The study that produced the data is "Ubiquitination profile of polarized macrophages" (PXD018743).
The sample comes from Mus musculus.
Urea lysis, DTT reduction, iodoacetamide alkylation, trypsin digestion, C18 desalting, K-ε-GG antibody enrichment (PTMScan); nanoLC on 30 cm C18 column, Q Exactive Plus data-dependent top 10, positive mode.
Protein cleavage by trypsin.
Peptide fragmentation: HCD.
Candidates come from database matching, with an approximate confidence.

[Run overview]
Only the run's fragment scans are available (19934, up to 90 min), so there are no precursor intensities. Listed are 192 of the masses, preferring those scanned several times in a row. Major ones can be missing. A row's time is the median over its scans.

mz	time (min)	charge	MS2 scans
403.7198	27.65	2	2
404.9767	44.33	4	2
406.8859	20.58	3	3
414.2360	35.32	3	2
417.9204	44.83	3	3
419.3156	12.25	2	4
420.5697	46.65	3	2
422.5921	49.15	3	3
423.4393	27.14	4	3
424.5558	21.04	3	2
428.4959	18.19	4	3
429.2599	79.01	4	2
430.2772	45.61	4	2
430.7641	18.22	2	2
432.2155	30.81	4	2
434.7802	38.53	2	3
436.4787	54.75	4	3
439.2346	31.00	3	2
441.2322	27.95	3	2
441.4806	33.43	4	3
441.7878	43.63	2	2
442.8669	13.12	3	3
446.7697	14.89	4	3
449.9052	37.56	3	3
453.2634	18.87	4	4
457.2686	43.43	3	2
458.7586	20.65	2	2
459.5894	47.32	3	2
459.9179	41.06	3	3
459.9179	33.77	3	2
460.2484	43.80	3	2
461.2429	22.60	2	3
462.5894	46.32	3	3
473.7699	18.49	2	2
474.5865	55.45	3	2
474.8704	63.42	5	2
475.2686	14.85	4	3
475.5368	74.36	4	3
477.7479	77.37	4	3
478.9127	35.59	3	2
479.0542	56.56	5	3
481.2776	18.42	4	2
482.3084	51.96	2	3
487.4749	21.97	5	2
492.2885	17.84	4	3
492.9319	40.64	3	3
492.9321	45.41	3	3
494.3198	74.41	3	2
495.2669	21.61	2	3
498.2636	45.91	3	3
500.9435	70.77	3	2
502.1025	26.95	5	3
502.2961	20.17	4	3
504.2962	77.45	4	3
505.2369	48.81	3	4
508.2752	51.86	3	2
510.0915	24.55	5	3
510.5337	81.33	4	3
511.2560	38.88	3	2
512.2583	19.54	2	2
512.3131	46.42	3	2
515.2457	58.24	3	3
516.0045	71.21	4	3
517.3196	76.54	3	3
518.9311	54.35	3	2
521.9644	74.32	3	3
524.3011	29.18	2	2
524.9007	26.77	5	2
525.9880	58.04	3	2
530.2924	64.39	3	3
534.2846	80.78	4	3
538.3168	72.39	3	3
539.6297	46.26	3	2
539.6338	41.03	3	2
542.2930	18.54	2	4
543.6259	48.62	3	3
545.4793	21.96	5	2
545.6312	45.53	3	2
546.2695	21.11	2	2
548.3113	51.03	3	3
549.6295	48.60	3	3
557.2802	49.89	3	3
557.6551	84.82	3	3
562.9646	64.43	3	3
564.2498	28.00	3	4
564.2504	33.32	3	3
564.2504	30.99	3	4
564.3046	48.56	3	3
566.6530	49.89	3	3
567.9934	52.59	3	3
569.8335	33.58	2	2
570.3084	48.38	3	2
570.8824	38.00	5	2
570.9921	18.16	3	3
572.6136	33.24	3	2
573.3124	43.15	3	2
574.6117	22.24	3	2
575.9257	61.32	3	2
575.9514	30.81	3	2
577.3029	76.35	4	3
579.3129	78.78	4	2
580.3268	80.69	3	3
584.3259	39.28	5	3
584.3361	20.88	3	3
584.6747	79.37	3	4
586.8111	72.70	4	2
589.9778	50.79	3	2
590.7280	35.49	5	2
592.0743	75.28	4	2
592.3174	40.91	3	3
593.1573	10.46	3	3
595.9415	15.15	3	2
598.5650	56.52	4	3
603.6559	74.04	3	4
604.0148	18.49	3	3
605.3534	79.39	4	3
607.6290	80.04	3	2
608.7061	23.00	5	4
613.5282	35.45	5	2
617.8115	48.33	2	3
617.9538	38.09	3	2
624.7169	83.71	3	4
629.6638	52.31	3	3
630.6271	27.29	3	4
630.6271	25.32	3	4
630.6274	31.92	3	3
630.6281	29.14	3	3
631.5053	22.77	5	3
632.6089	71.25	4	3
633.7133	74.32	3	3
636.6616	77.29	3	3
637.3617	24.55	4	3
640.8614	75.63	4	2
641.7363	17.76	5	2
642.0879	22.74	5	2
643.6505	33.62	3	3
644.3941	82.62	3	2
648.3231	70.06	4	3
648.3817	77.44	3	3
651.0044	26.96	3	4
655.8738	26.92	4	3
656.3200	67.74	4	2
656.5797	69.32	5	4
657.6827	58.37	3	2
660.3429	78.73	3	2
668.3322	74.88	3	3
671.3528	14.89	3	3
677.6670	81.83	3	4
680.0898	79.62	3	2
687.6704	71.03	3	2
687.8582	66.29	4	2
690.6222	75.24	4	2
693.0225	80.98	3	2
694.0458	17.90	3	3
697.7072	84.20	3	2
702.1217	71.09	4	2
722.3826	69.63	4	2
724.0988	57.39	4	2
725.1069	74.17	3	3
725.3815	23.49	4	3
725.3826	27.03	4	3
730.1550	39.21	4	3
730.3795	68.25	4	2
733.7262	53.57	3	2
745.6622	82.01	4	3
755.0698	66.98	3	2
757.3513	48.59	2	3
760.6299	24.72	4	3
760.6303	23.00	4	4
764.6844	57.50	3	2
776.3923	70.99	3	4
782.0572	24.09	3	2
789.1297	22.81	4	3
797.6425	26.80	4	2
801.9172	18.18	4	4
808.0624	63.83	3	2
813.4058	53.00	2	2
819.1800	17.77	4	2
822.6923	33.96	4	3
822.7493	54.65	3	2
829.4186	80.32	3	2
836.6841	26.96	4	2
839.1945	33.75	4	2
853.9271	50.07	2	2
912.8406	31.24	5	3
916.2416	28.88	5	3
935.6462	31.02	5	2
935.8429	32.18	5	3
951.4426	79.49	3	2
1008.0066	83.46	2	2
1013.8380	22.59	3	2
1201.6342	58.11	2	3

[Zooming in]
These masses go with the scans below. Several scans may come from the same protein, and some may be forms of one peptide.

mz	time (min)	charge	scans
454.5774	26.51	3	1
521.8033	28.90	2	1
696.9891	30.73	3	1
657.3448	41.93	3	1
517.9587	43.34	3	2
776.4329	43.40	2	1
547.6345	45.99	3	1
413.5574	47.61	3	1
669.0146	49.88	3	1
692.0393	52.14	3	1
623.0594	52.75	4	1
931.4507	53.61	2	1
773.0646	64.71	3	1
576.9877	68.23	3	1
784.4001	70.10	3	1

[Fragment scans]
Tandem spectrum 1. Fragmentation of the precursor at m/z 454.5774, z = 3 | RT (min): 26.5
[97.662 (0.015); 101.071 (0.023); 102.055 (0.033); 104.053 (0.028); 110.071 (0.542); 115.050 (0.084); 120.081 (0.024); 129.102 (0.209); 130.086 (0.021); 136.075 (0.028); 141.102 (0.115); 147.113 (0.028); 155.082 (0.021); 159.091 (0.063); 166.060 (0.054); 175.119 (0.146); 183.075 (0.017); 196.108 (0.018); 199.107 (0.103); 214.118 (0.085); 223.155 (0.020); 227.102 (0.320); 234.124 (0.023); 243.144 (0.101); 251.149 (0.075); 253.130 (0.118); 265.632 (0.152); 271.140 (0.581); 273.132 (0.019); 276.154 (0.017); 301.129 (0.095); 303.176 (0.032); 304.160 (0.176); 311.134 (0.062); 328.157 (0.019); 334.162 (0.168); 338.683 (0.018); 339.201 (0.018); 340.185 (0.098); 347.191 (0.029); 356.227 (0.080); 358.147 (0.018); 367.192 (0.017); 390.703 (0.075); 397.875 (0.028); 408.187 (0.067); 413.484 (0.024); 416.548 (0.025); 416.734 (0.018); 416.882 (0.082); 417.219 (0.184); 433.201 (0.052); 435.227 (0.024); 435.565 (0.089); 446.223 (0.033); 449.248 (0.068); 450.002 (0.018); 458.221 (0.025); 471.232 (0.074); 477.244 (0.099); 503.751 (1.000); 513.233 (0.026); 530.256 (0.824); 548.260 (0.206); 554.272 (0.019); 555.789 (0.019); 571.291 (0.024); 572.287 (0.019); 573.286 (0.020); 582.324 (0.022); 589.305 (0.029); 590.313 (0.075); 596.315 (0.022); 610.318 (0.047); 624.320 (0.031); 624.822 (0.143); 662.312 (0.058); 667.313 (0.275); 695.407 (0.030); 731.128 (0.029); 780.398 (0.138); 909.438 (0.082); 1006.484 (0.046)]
Fragment matches: y1 (175.12), y2 (304.16), y3 (433.20), y4 (530.26), y4^2+ (265.63), y5 (667.31), y5^2+ (334.16), y6 (780.40), y6^2+ (390.70), y7 (909.44), y8 (1006.48), y8^2+ (503.75), y9^2+ (624.82), y9^3+ (416.88), b2 (356.23), b4 (582.32), b5 (695.41), b6^2+ (416.73), y4-NH3 (513.23), y7-H2O^2+ (446.22), b2-NH3 (339.20), int. PE-CO (199.11), int. IH-CO (223.16), int. PE (227.10), int. IH (251.15), int. PEI (340.19), int. PEIH (477.24), E immonium (102.06), H immonium (110.07)
Best hit: IK(+114.04)PEIHPEER
ID confidence: confident
From: Cold shock domain-containing protein E1 (Csde1, Q91W50)

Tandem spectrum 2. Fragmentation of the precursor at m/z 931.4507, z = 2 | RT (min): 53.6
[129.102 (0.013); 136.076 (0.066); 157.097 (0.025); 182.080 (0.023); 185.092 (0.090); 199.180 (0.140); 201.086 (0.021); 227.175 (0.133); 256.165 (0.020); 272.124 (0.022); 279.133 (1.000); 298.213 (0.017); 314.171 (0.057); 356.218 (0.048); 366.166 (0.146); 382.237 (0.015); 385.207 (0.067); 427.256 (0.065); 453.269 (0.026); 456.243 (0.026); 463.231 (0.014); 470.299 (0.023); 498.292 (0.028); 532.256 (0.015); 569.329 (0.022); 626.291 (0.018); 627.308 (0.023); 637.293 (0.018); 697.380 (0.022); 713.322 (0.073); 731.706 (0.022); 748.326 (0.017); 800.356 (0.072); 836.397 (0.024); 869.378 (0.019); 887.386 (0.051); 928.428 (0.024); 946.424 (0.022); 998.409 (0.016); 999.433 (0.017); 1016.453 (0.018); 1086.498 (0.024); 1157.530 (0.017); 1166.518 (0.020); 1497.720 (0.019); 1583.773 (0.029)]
Fragment matches: y1 (182.08), y2 (279.13), y3 (366.17), b2 (227.18), b3 (356.22), b4 (427.26), b5 (498.29), b6 (569.33), b7 (697.38), b14 (1583.77), a2 (199.18), a5 (470.30), int. SP-CO (157.10), int. SP (185.09), int. EA (201.09), int. EAA (272.12), int. LEA (314.17), int. LEAA (385.21), int. K(+114.04)GY (463.23), int. K(+114.04)GYY (626.29), Y immonium (136.08)
Best hit: LLEAAAQSSK(+114.04)GYYSPY
ID confidence: confident
From: Plectin (Plec, Q9QXS1)

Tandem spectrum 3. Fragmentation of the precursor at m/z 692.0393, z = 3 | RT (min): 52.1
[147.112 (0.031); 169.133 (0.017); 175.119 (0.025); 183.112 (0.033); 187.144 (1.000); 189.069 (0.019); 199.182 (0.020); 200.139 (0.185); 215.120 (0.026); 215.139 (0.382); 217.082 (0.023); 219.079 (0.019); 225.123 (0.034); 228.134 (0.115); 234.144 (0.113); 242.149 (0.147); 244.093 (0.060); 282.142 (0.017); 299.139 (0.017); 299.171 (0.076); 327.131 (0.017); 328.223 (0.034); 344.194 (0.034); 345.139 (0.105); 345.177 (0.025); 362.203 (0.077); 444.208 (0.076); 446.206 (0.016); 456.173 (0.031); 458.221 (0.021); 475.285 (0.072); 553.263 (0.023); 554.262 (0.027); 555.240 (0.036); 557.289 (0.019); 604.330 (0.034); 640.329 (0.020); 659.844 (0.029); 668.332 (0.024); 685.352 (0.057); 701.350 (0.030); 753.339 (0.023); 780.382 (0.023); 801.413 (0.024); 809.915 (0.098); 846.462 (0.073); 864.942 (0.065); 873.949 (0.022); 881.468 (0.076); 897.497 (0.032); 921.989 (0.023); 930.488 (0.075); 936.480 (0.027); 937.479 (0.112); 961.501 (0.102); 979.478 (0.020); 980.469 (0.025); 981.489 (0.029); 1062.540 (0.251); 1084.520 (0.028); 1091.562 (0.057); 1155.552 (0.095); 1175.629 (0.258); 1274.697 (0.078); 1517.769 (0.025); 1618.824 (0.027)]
Fragment matches: y1 (147.11), y2 (234.14), y3 (362.20), y4 (475.29), y5 (604.33), y6 (846.46), y7 (961.50), y8 (1062.54), y9 (1175.63), y10 (1274.70), y12 (1517.77), y13 (1618.82), y13^2+ (809.92), y14^2+ (873.95), y15^2+ (930.49), b2 (215.14), b3 (328.22), y3-H2O (344.19), y3-NH3 (345.18), y14-H2O^2+ (864.94), b8-H2O (881.47), a2 (187.14), int. QV-CO (200.14), int. TD (217.08), int. QV (228.13), int. LQ (242.15), int. DQ (244.09), int. QTD-H2O (327.13), int. QTD (345.14), int. TDQV (444.21), int. LQTD (458.22)
Best hit: TILQTDQVLTDK(+114.04)EIQSK
ID confidence: confident
From: Guanylate-binding protein 5 (Gbp5, Q8CFB4)

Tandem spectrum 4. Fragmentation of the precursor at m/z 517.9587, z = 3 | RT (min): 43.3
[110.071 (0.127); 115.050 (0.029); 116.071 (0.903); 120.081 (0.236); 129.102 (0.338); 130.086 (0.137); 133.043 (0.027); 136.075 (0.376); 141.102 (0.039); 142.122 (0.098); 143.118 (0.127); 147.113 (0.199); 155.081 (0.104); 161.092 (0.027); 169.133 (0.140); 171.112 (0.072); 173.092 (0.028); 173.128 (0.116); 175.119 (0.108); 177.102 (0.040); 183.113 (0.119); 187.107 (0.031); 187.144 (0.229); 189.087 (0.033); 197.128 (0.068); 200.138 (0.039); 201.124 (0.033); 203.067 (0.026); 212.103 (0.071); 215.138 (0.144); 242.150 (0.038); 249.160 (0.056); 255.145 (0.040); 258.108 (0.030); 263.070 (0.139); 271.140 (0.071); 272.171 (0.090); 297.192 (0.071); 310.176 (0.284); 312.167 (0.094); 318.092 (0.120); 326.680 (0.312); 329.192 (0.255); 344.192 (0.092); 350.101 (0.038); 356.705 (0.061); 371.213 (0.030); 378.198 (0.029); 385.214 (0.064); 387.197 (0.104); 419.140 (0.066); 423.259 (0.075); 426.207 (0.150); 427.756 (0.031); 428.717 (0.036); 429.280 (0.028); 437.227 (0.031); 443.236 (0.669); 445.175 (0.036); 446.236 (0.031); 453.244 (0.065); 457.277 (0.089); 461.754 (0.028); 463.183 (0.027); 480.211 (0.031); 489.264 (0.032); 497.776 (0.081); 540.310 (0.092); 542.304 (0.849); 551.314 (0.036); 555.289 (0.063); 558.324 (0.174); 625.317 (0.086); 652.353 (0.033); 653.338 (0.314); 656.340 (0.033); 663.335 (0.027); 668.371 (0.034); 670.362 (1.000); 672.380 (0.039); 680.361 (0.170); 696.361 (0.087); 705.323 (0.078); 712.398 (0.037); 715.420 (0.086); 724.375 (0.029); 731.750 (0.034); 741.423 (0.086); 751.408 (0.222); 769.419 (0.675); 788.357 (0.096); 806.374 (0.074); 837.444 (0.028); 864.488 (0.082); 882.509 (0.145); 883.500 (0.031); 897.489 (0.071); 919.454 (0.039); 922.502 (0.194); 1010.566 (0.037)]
Fragment matches: y1 (175.12), y2 (272.17), y3 (329.19), y4 (443.24), y5 (542.30), y6 (670.36), y9 (897.49), y10^2+ (497.78), b2 (344.19), b4 (558.32), b6 (712.40), b6^2+ (356.71), b7 (769.42), b7^2+ (385.21), b8 (882.51), b9 (1010.57), y2-NH3 (255.15), y3-NH3 (312.17), y4-NH3 (426.21), y6-NH3 (653.34), y10-NH3^2+ (489.26), b4-H2O (540.31), b7-H2O (751.41), b8-H2O (864.49), a7 (741.42), int. GG (115.05), int. GI-CO (143.12), int. PG (155.08), int. GI (171.11), int. TL-CO (187.14), int. TL-H2O (197.13), int. PGG (212.10), int. TL (215.14), int. IQ (242.15), int. VNG (271.14), int. PGGIQ (453.24), int. K(+114.04)TL (457.28)
Best hit: TK(+114.04)TLPGGIQVNGPR
ID confidence: confident
From: Guanylate-binding protein 5 (Gbp5, Q8CFB4)

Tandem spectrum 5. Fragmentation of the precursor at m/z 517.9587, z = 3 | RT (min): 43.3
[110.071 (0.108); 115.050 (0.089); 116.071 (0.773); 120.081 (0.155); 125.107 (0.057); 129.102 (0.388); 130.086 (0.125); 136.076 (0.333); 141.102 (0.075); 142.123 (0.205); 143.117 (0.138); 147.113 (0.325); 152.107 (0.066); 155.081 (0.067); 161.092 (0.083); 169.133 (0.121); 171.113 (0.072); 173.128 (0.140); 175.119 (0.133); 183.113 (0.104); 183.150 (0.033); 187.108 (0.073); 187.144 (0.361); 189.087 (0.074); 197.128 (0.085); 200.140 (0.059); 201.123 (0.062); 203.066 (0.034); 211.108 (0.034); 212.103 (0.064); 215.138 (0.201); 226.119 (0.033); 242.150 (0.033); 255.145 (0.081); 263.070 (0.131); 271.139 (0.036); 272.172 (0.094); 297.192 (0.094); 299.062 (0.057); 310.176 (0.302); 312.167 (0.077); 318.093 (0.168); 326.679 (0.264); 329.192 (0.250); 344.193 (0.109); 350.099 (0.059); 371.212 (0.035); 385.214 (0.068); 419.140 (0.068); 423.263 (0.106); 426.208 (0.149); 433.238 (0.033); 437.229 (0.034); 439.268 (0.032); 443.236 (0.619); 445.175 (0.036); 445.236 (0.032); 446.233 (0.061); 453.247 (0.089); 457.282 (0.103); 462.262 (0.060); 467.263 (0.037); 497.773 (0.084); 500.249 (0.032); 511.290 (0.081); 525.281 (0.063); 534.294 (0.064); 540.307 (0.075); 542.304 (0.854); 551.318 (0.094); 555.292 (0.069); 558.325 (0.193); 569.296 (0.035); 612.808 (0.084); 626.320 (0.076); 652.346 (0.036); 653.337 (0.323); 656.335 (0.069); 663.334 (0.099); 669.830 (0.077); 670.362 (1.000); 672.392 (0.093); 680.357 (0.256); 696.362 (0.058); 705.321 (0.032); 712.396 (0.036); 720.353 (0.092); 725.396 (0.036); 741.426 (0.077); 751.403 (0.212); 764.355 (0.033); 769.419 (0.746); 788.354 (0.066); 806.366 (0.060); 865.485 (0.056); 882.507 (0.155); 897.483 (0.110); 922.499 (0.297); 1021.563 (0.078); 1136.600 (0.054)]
The same precursor as scan 4 and at about the same time. Recurring here: scan 4's y1, y2, y3, y4, y5, y6, y9 and y10^2+.
Fragment matches: y1 (175.12), y2 (272.17), y3 (329.19), y4 (443.24), y5 (542.30), y6 (670.36), y9 (897.48), y10^2+ (497.77), b2 (344.19), b3 (445.24), b4 (558.33), b6 (712.40), b7 (769.42), b7^2+ (385.21), b8 (882.51), y2-NH3 (255.15), y3-NH3 (312.17), y4-NH3 (426.21), y5-NH3 (525.28), y6-NH3 (653.34), b4-H2O (540.31), b7-H2O (751.40), b8-NH3 (865.49), b8-NH3^2+ (433.24), a7 (741.43), int. PGG (212.10), int. VNG (271.14), int. PGGIQ (453.25)
Best hit: TK(+114.04)TLPGGIQVNGPR
ID confidence: confident
From: Guanylate-binding protein 5 (Gbp5, Q8CFB4)

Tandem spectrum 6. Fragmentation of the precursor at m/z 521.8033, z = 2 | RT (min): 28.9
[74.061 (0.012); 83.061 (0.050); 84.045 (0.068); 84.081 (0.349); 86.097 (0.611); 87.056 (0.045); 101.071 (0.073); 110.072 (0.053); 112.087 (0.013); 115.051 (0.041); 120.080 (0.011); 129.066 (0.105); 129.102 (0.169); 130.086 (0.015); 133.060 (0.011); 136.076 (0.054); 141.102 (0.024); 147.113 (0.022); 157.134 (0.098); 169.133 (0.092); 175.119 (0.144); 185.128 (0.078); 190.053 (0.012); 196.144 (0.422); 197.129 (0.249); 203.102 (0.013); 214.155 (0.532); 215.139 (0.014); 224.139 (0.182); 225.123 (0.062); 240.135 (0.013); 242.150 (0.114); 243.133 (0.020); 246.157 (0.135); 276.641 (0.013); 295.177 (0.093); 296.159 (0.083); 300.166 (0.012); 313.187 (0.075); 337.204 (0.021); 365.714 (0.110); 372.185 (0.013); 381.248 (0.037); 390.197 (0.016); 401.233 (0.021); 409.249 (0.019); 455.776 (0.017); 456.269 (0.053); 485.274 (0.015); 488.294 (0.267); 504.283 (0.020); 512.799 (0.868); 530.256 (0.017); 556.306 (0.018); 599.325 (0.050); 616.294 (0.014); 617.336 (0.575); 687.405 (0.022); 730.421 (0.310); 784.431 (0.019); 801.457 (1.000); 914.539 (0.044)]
Fragment matches: y1 (175.12), y2 (246.16), y3 (488.29), y4 (617.34), y5 (730.42), y5^2+ (365.71), y6 (801.46), y6^2+ (401.23), y7 (914.54), b2 (242.15), b3 (313.19), y4-H2O (599.33), y4-H2O^2+ (300.17), y6-NH3 (784.43), b2-H2O (224.14), b2-NH3 (225.12), b3-H2O (295.18), b3-NH3 (296.16), a1 (101.07), a2 (214.16), precursor-H2O^2+ (512.80), int. IA-CO (157.13), int. IA (185.13), int. LE-CO (215.14), int. LE (243.13), int. EK(+114.04) (372.19), int. LEK(+114.04) (485.27), int. ALEK(+114.04) (556.31), E-H2O immonium (84.05), L/I immonium (86.10), R-NH3 immonium (112.09)
Best hit: QIALEK(+114.04)AR
ID confidence: confident
From: Guanylate-binding protein 5 (Gbp5, Q8CFB4)

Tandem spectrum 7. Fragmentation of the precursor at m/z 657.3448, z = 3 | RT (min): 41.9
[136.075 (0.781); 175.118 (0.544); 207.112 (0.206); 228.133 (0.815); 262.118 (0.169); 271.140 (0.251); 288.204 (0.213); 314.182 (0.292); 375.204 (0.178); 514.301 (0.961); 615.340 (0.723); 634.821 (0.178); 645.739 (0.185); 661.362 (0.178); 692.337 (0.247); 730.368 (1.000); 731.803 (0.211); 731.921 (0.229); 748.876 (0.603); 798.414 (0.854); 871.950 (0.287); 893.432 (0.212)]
Fragment matches: y1 (175.12), y7 (661.36), y8 (798.41), y11^2+ (634.82), y12^2+ (692.34), y13^2+ (748.88), y15^2+ (871.95), b2 (228.13), b3 (375.20), int. NF (262.12)
Best hit: INFVIDNNK(+114.04)HTGAVSAR
ID confidence: confident
From: Cold shock domain-containing protein E1 (Csde1, Q91W50)

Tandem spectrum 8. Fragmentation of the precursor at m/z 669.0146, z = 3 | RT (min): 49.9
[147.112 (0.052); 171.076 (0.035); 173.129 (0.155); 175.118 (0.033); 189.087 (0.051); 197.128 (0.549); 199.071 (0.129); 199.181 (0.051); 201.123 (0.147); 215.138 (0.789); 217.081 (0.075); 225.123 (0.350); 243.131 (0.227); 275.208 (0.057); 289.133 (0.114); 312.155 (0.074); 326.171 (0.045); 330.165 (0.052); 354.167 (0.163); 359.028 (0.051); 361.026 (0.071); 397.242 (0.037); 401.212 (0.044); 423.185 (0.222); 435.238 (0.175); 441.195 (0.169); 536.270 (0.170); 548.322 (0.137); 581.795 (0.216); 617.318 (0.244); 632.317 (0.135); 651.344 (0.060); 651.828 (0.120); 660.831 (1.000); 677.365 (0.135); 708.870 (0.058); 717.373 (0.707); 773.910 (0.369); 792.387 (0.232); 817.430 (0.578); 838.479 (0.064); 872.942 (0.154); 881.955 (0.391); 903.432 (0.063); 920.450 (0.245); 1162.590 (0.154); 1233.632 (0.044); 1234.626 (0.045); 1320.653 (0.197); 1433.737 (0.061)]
Fragment matches: y1 (147.11), y2 (275.21), y3 (435.24), y4 (548.32), y5 (677.37), y6 (792.39), y7 (920.45), y8 (1162.59), y8^2+ (581.80), y9 (1233.63), y9^2+ (617.32), y10 (1320.65), y10^2+ (660.83), y11 (1433.74), y11^2+ (717.37), y12^2+ (773.91), y13^2+ (817.43), y14^2+ (881.96), b2 (243.13), y7-NH3 (903.43), y10-H2O^2+ (651.83), y14-H2O^2+ (872.94), b2-H2O (225.12), b3-H2O (354.17), b4-H2O (441.20), a2 (215.14), int. SL-CO (173.13), int. ES-CO (189.09), int. ES-H2O (199.07), int. SL (201.12), int. ES (217.08), int. C(+57.02)K (289.13), int. LES-H2O (312.16), int. LES (330.17), int. SAK(+114.04) (401.21), y9 isotope (1234.63)
Best hit: ELESLLSAK(+114.04)QDEIC(+57.02)KK
ID confidence: confident
From: Guanylate-binding protein 5 (Gbp5, Q8CFB4)

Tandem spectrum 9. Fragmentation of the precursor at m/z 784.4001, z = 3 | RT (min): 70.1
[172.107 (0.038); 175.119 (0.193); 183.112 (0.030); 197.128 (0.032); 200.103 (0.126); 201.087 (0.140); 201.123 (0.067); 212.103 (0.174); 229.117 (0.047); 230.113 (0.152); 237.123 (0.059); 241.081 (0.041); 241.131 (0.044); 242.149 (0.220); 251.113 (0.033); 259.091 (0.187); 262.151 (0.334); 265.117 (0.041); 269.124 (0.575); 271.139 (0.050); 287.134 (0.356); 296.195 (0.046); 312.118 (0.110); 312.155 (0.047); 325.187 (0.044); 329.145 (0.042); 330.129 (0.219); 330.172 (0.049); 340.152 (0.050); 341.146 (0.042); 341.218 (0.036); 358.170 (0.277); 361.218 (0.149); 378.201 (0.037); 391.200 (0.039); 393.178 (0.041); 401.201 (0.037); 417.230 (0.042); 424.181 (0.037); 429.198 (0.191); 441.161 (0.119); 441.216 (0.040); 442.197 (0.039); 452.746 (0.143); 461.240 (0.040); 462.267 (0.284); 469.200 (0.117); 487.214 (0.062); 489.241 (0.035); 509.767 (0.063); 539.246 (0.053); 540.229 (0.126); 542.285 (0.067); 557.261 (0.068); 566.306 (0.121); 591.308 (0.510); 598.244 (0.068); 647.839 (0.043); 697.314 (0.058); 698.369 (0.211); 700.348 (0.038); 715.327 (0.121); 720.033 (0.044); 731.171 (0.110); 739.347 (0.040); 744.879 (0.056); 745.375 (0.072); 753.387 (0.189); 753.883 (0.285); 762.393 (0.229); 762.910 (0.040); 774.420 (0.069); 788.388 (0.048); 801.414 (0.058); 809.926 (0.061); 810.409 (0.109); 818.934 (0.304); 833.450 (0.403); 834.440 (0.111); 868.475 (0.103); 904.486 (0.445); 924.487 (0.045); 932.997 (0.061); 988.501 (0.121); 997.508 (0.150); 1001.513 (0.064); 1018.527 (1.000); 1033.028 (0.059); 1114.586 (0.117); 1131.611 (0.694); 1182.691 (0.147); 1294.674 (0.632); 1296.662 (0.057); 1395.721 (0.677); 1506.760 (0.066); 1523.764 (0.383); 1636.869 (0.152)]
Fragment matches: y1 (175.12), y2 (262.15), y3 (361.22), y4 (462.27), y5 (591.31), y6 (833.45), y6^2+ (417.23), y7 (904.49), y7^2+ (452.75), y8 (1018.53), y8^2+ (509.77), y9 (1131.61), y9^2+ (566.31), y10 (1294.67), y10^2+ (647.84), y11 (1395.72), y11^2+ (698.37), y12 (1523.76), y12^2+ (762.39), y13 (1636.87), y13^2+ (818.93), y14^2+ (868.48), y15^2+ (933.00), y16^2+ (997.51), y17^2+ (1033.03), b3 (287.13), b4 (358.17), b5 (487.21), b7 (715.33), y3-H2O^2+ (172.11), y8-NH3 (1001.51), y9-NH3 (1114.59), y12-NH3 (1506.76), y12-H2O^2+ (753.39), y12-NH3^2+ (753.88), y13-H2O^2+ (809.93), y15-NH3^2+ (924.49), y16-H2O^2+ (988.50), b3-H2O (269.12), b4-NH3 (341.15), b5-H2O (469.20), b6-H2O (598.24), b7-H2O (697.31), b8-H2O (810.41), int. TV-H2O (183.11), int. QA (200.10), int. AE (201.09), int. TV (201.12), int. TQ-H2O (212.10), int. EV (229.12), int. TQ (230.11), int. TY-CO (237.12), int. EE-H2O (241.08), int. LQ (242.15), int. EE (259.09), int. TY (265.12), int. AEE-H2O (312.12), int. QAE (329.15), int. AEE (330.13), int. VLQ (341.22), int. TYL (378.20), int. YLN (391.20), int. QTY (393.18), int. AEEV (429.20)
Best hit: GTQAEEVLQTYLNAK(+114.04)ETVSR
ID confidence: confident
From: Guanylate-binding protein 5 (Gbp5, Q8CFB4)

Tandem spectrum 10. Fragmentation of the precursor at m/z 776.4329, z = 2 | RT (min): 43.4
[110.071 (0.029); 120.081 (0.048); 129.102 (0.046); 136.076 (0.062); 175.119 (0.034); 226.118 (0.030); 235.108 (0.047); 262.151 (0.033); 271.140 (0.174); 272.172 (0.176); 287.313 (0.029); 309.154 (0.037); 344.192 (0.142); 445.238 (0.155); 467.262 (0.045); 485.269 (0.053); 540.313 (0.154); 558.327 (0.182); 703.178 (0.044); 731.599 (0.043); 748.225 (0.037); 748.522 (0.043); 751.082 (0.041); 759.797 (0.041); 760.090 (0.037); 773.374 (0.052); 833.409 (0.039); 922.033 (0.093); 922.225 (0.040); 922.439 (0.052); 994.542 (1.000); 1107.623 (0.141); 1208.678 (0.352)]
Same neutral mass as scan 4, at another charge and at about the same time. The peaks in common include that scan's b2, b4, y1 and y2.
Fragment matches: y1 (175.12), y2 (272.17), y10 (994.54), y11 (1107.62), y12 (1208.68), b2 (344.19), b3 (445.24), b4 (558.33), b4-H2O (540.31), int. VNG (271.14)
Best hit: TK(+114.04)TLPGGIQVNGPR
ID confidence: probable
From: Guanylate-binding protein 5 (Gbp5, Q8CFB4)

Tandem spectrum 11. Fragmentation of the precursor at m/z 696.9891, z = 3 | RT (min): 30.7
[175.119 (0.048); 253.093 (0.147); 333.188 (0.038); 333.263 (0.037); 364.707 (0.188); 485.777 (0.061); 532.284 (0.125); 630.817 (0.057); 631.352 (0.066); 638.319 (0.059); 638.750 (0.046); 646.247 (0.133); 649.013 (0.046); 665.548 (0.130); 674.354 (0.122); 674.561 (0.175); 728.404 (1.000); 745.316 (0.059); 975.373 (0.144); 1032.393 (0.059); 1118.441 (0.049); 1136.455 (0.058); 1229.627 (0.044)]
Fragment matches: y1 (175.12), y3 (333.19), y5 (532.28), y6 (631.35), y7 (728.40), y7^2+ (364.71), y8^2+ (485.78), y11 (1229.63), b2 (253.09), b5 (646.25), b6 (745.32), b8 (975.37), b9 (1032.39)
Best hit: HDYTEVDDGSK(+114.04)PVQAGTR
ID confidence: confident
From: Lysine-specific demethylase 7A (Kdm7a, Q3UWM4)

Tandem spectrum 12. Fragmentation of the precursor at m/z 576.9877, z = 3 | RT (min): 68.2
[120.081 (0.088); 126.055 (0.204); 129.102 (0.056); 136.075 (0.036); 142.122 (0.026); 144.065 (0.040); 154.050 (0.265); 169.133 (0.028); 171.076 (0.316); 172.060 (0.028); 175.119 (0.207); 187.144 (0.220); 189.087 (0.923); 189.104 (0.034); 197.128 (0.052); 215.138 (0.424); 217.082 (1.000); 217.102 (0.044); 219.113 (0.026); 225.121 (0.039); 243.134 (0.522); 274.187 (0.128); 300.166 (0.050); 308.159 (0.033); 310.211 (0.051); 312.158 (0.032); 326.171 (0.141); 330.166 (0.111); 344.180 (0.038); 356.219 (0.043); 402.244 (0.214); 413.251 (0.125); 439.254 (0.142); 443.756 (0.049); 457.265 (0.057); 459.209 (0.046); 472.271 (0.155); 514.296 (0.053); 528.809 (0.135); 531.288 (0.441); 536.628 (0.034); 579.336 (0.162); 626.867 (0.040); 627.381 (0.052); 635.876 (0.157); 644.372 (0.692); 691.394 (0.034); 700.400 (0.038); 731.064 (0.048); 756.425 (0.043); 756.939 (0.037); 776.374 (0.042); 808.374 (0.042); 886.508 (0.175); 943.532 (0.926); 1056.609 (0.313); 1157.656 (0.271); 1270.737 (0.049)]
Fragment matches: y1 (175.12), y2 (274.19), y3 (402.24), y4 (531.29), y5 (644.37), y6 (886.51), y6^2+ (443.76), y7 (943.53), y7^2+ (472.27), y8 (1056.61), y8^2+ (528.81), y9 (1157.66), y9^2+ (579.34), y10 (1270.74), y10^2+ (635.88), y11^2+ (700.40), y12^2+ (756.94), b2 (217.08), b3 (330.17), b4 (459.21), y10-H2O^2+ (626.87), y11-H2O^2+ (691.39), b3-H2O (312.16), a2 (189.09), int. LT-CO (187.14), int. LT-H2O (197.13), int. LT (215.14), int. EL-H2O (225.12), int. EL (243.13), int. GK(+114.04) (300.17), int. ELT-H2O (326.17), int. ELT (344.18), int. LEL (356.22), int. LGK(+114.04) (413.25), int. LELT (457.27), int. TLGK(+114.04) (514.30)
Best hit: SELELTLGK(+114.04)LEQVR
ID confidence: confident
From: Plectin (Plec, Q9QXS1)

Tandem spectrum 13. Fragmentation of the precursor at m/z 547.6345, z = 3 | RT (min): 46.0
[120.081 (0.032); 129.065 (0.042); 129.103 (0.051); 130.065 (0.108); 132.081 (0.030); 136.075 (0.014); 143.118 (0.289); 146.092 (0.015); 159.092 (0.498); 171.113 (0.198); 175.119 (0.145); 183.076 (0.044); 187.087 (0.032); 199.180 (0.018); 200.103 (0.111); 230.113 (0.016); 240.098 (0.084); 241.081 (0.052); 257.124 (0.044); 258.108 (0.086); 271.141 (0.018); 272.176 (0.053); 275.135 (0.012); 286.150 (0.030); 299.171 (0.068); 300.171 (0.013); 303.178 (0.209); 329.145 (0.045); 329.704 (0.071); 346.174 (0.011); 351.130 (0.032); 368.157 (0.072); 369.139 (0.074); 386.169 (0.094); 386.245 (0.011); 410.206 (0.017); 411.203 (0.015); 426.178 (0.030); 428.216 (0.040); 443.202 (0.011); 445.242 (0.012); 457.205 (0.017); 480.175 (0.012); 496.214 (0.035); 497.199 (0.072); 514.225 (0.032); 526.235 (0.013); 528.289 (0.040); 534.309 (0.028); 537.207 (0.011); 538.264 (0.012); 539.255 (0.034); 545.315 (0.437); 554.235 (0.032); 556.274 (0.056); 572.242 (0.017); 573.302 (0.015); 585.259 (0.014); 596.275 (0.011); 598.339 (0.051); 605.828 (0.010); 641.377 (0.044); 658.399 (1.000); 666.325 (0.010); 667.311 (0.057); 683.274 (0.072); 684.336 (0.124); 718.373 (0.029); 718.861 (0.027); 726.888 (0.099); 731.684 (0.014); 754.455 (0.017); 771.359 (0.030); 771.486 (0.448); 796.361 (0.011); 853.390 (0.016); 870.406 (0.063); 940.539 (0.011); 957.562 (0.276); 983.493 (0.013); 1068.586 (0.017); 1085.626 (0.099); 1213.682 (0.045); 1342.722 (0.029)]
Fragment matches: y1 (175.12), y2 (303.18), y3 (545.32), y4 (658.40), y4^2+ (329.70), y5 (771.49), y5^2+ (386.25), y6 (957.56), y7 (1085.63), y8 (1213.68), y9 (1342.72), b2 (171.11), b3 (299.17), b4 (428.22), b5 (556.27), b6 (684.34), b7 (870.41), b8 (983.49), y2-NH3 (286.15), y3-NH3 (528.29), y4-NH3 (641.38), y5-NH3 (754.46), y6-NH3 (940.54), y7-NH3 (1068.59), y10-H2O^2+ (726.89), b4-H2O (410.21), b5-H2O (538.26), b6-H2O (666.33), b6-NH3 (667.31), b7-NH3 (853.39), a2 (143.12), int. AQ (200.10), int. QE-CO (230.11), int. QE-H2O (240.10), int. QQ (257.12), int. QE (258.11), int. WI-CO (272.18), int. WI (300.17), int. AQE (329.15), int. QEQ-H2O (368.16), int. QEQ (386.17), int. QQW (443.20), int. AQEQ (457.21), int. QEQQ (514.23), int. EQQW (572.24), W immonium (159.09)
Best hit: VAQEQQWILK(+114.04)QR
ID confidence: confident
From: Guanylate-binding protein 5 (Gbp5, Q8CFB4)

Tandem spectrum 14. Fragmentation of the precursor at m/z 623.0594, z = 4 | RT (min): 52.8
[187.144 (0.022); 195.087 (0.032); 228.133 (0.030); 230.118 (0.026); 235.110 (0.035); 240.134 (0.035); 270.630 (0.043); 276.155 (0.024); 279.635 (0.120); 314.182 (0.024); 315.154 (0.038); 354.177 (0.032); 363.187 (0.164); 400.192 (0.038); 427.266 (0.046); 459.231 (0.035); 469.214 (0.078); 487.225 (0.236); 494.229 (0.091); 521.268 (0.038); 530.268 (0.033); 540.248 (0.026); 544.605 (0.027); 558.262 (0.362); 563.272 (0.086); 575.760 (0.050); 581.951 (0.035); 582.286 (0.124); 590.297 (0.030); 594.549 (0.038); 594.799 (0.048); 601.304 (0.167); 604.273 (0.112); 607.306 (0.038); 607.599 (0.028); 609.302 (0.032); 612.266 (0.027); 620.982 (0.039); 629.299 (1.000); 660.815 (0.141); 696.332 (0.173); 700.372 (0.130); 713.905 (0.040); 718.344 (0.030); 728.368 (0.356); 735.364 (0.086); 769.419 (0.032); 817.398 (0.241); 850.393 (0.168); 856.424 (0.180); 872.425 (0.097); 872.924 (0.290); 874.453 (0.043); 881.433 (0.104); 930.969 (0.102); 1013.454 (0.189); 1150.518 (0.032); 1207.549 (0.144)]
Fragment matches: y2 (276.16), y3 (363.19), y4 (494.23), y5 (607.31), y6 (735.36), y7 (850.39), y8 (1013.45), y9 (1150.52), y9^2+ (575.76), y10 (1207.55), y10^2+ (604.27), y11^2+ (660.82), y12^2+ (696.33), y13^2+ (817.40), y14^2+ (881.43), y15^2+ (930.97), y15^3+ (620.98), b3 (400.19), b4 (487.23), b5 (558.26), b5^2+ (279.64), b6 (629.30), b6^2+ (315.15), b7 (728.37), b8 (856.42), y6-NH3 (718.34), y14-H2O^2+ (872.43), y14-NH3^2+ (872.92), b4-H2O (469.21), b4-H2O^2+ (235.11), b5-H2O (540.25), b5-H2O^2+ (270.63), b6-NH3 (612.27), a4 (459.23), a5 (530.27), a6 (601.30), a7 (700.37), int. GH (195.09), int. VQ (228.13), int. K(+114.04)A (314.18), int. K(+114.04)AI (427.27)
Best hit: RENSAAVQK(+114.04)AIGHYDQLMSEK
ID confidence: confident
From: Guanylate-binding protein 5 (Gbp5, Q8CFB4)

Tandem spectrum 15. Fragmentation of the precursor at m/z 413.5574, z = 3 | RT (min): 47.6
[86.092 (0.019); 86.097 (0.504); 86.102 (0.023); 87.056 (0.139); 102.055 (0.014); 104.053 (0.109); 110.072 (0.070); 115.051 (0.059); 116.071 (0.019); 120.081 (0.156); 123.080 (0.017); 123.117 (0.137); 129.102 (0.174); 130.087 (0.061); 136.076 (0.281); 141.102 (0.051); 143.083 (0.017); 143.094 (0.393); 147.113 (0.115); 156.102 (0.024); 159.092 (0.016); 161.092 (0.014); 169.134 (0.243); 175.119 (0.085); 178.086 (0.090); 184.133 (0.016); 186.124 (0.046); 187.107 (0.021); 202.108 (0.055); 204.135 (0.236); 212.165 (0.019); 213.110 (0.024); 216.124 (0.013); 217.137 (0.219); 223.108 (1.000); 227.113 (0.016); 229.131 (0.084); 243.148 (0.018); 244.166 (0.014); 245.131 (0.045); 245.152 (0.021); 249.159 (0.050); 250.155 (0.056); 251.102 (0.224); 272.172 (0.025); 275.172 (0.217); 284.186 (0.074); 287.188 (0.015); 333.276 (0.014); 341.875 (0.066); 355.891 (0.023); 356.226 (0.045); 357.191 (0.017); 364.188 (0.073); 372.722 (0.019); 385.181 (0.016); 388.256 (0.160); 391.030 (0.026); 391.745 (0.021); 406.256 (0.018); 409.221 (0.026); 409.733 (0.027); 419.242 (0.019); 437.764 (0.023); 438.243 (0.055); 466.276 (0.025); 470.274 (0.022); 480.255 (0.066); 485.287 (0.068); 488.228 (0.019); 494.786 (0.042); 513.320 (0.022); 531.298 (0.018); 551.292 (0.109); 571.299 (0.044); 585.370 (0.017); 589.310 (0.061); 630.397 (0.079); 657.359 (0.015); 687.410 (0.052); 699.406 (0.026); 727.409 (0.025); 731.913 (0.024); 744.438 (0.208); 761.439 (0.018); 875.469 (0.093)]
Fragment matches: y1 (147.11), y2 (204.14), y3 (275.17), y4 (388.26), y5 (630.40), y6 (744.44), y6^2+ (372.72), y7^2+ (438.24), y8^2+ (494.79), b2 (251.10), b3 (364.19), y1-H2O (129.10), y1-NH3 (130.09), y2-H2O (186.12), y2-NH3 (187.11), y6-NH3 (727.41), a2 (223.11), int. LM-CO (217.14), int. LM (245.13), int. NK(+114.04) (357.19), int. NK(+114.04)L (470.27), int. MNK(+114.04) (488.23), L/I immonium (86.10), N immonium (87.06), M immonium (104.05), Y immonium (136.08)
Best hit: SYLMNK(+114.04)LAGK
ID confidence: confident
From: Guanylate-binding protein 5 (Gbp5, Q8CFB4) (or a close relative)

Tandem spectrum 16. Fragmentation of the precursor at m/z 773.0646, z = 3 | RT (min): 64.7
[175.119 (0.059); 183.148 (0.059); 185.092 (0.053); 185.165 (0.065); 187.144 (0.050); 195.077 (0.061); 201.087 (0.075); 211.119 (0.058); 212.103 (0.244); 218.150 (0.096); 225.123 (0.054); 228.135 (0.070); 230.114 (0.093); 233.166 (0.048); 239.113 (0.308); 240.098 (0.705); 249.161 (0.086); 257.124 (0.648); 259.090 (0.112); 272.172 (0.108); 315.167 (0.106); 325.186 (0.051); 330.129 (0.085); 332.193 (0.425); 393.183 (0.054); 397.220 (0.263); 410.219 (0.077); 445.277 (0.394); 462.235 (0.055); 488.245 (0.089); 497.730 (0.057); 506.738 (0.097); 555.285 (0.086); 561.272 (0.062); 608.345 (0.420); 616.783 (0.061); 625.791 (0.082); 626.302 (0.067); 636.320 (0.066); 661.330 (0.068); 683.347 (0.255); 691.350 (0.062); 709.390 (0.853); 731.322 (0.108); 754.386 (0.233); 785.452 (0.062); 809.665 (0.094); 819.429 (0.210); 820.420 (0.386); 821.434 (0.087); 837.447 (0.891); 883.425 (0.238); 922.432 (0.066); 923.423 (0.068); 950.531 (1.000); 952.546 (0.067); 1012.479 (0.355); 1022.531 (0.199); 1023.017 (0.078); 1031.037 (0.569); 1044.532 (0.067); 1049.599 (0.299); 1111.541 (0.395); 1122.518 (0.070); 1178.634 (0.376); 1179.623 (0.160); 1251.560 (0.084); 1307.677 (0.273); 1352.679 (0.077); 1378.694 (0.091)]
Fragment matches: y2 (218.15), y3 (332.19), y4 (445.28), y5 (608.35), y6 (709.39), y7 (837.45), y8 (950.53), y9 (1049.60), y10 (1178.63), y11 (1307.68), y18^2+ (1031.04), b2 (257.12), y3-NH3 (315.17), y7-H2O (819.43), y7-NH3 (820.42), y7-H2O^2+ (410.22), y18-NH3^2+ (1022.53), b2-H2O (239.11), b2-NH3 (240.10), b4-H2O (393.18), b5-NH3 (636.32), b8-NH3 (922.43), b10-NH3 (1122.52), b10-H2O^2+ (561.27), b11-NH3 (1251.56), b11-H2O^2+ (625.79), int. AE (201.09), int. TQ-H2O (212.10), int. LN (228.14), int. TQ (230.11), int. EE (259.09), int. AEE (330.13), int. PGK(+114.04) (397.22), int. YLNA (462.24), int. PGK(+114.04)GT (555.29), int. PGK(+114.04)GTQ (683.35)
Best hit: QQPGK(+114.04)GTQAEEVLQTYLNAK
ID confidence: confident
From: Guanylate-binding protein 5 (Gbp5, Q8CFB4)

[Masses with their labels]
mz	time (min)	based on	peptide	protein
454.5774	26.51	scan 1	IK(+114.04)PEIHPEER	Csde1
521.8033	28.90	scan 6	QIALEK(+114.04)AR	Gbp5
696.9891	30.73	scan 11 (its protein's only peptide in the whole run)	HDYTEVDDGSK(+114.04)PVQAGTR	Kdm7a (rests on one peptide)
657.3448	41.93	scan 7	INFVIDNNK(+114.04)HTGAVSAR	Csde1
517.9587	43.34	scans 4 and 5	TK(+114.04)TLPGGIQVNGPR	Gbp5
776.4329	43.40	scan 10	TK(+114.04)TLPGGIQVNGPR	Gbp5
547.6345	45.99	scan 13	VAQEQQWILK(+114.04)QR	Gbp5
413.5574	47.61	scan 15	SYLMNK(+114.04)LAGK	Gbp5 (or a close relative)
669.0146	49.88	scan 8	ELESLLSAK(+114.04)QDEIC(+57.02)KK	Gbp5
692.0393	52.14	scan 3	TILQTDQVLTDK(+114.04)EIQSK	Gbp5
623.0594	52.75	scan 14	RENSAAVQK(+114.04)AIGHYDQLMSEK	Gbp5
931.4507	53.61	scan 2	LLEAAAQSSK(+114.04)GYYSPY	Plec
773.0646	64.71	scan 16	QQPGK(+114.04)GTQAEEVLQTYLNAK	Gbp5
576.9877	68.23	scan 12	SELELTLGK(+114.04)LEQVR	Plec
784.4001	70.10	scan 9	GTQAEEVLQTYLNAK(+114.04)ETVSR	Gbp5

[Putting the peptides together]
- Scans 1 and 7: 2 peptides of Cold shock domain-containing protein E1 (Csde1, Q91W50). These scans cover residues 90-99 and 158-174 of its 798 residues.
- Scans 2 and 12: 2 peptides of Plectin (Plec, Q9QXS1). These scans cover residues 1210-1223 and 4607-4622 of its 4691 residues.
- Scans 3, 4, 5, 6, 8, 9, 10, 13, 14, 15 and 16: 9 peptides of Guanylate-binding protein 5 (Gbp5, Q8CFB4). These scans cover residues 52-61, 278-291, 321-341, 382-397, 448-489 and 529-548 of its 590 residues. 1 of the peptides could also come from a close relative.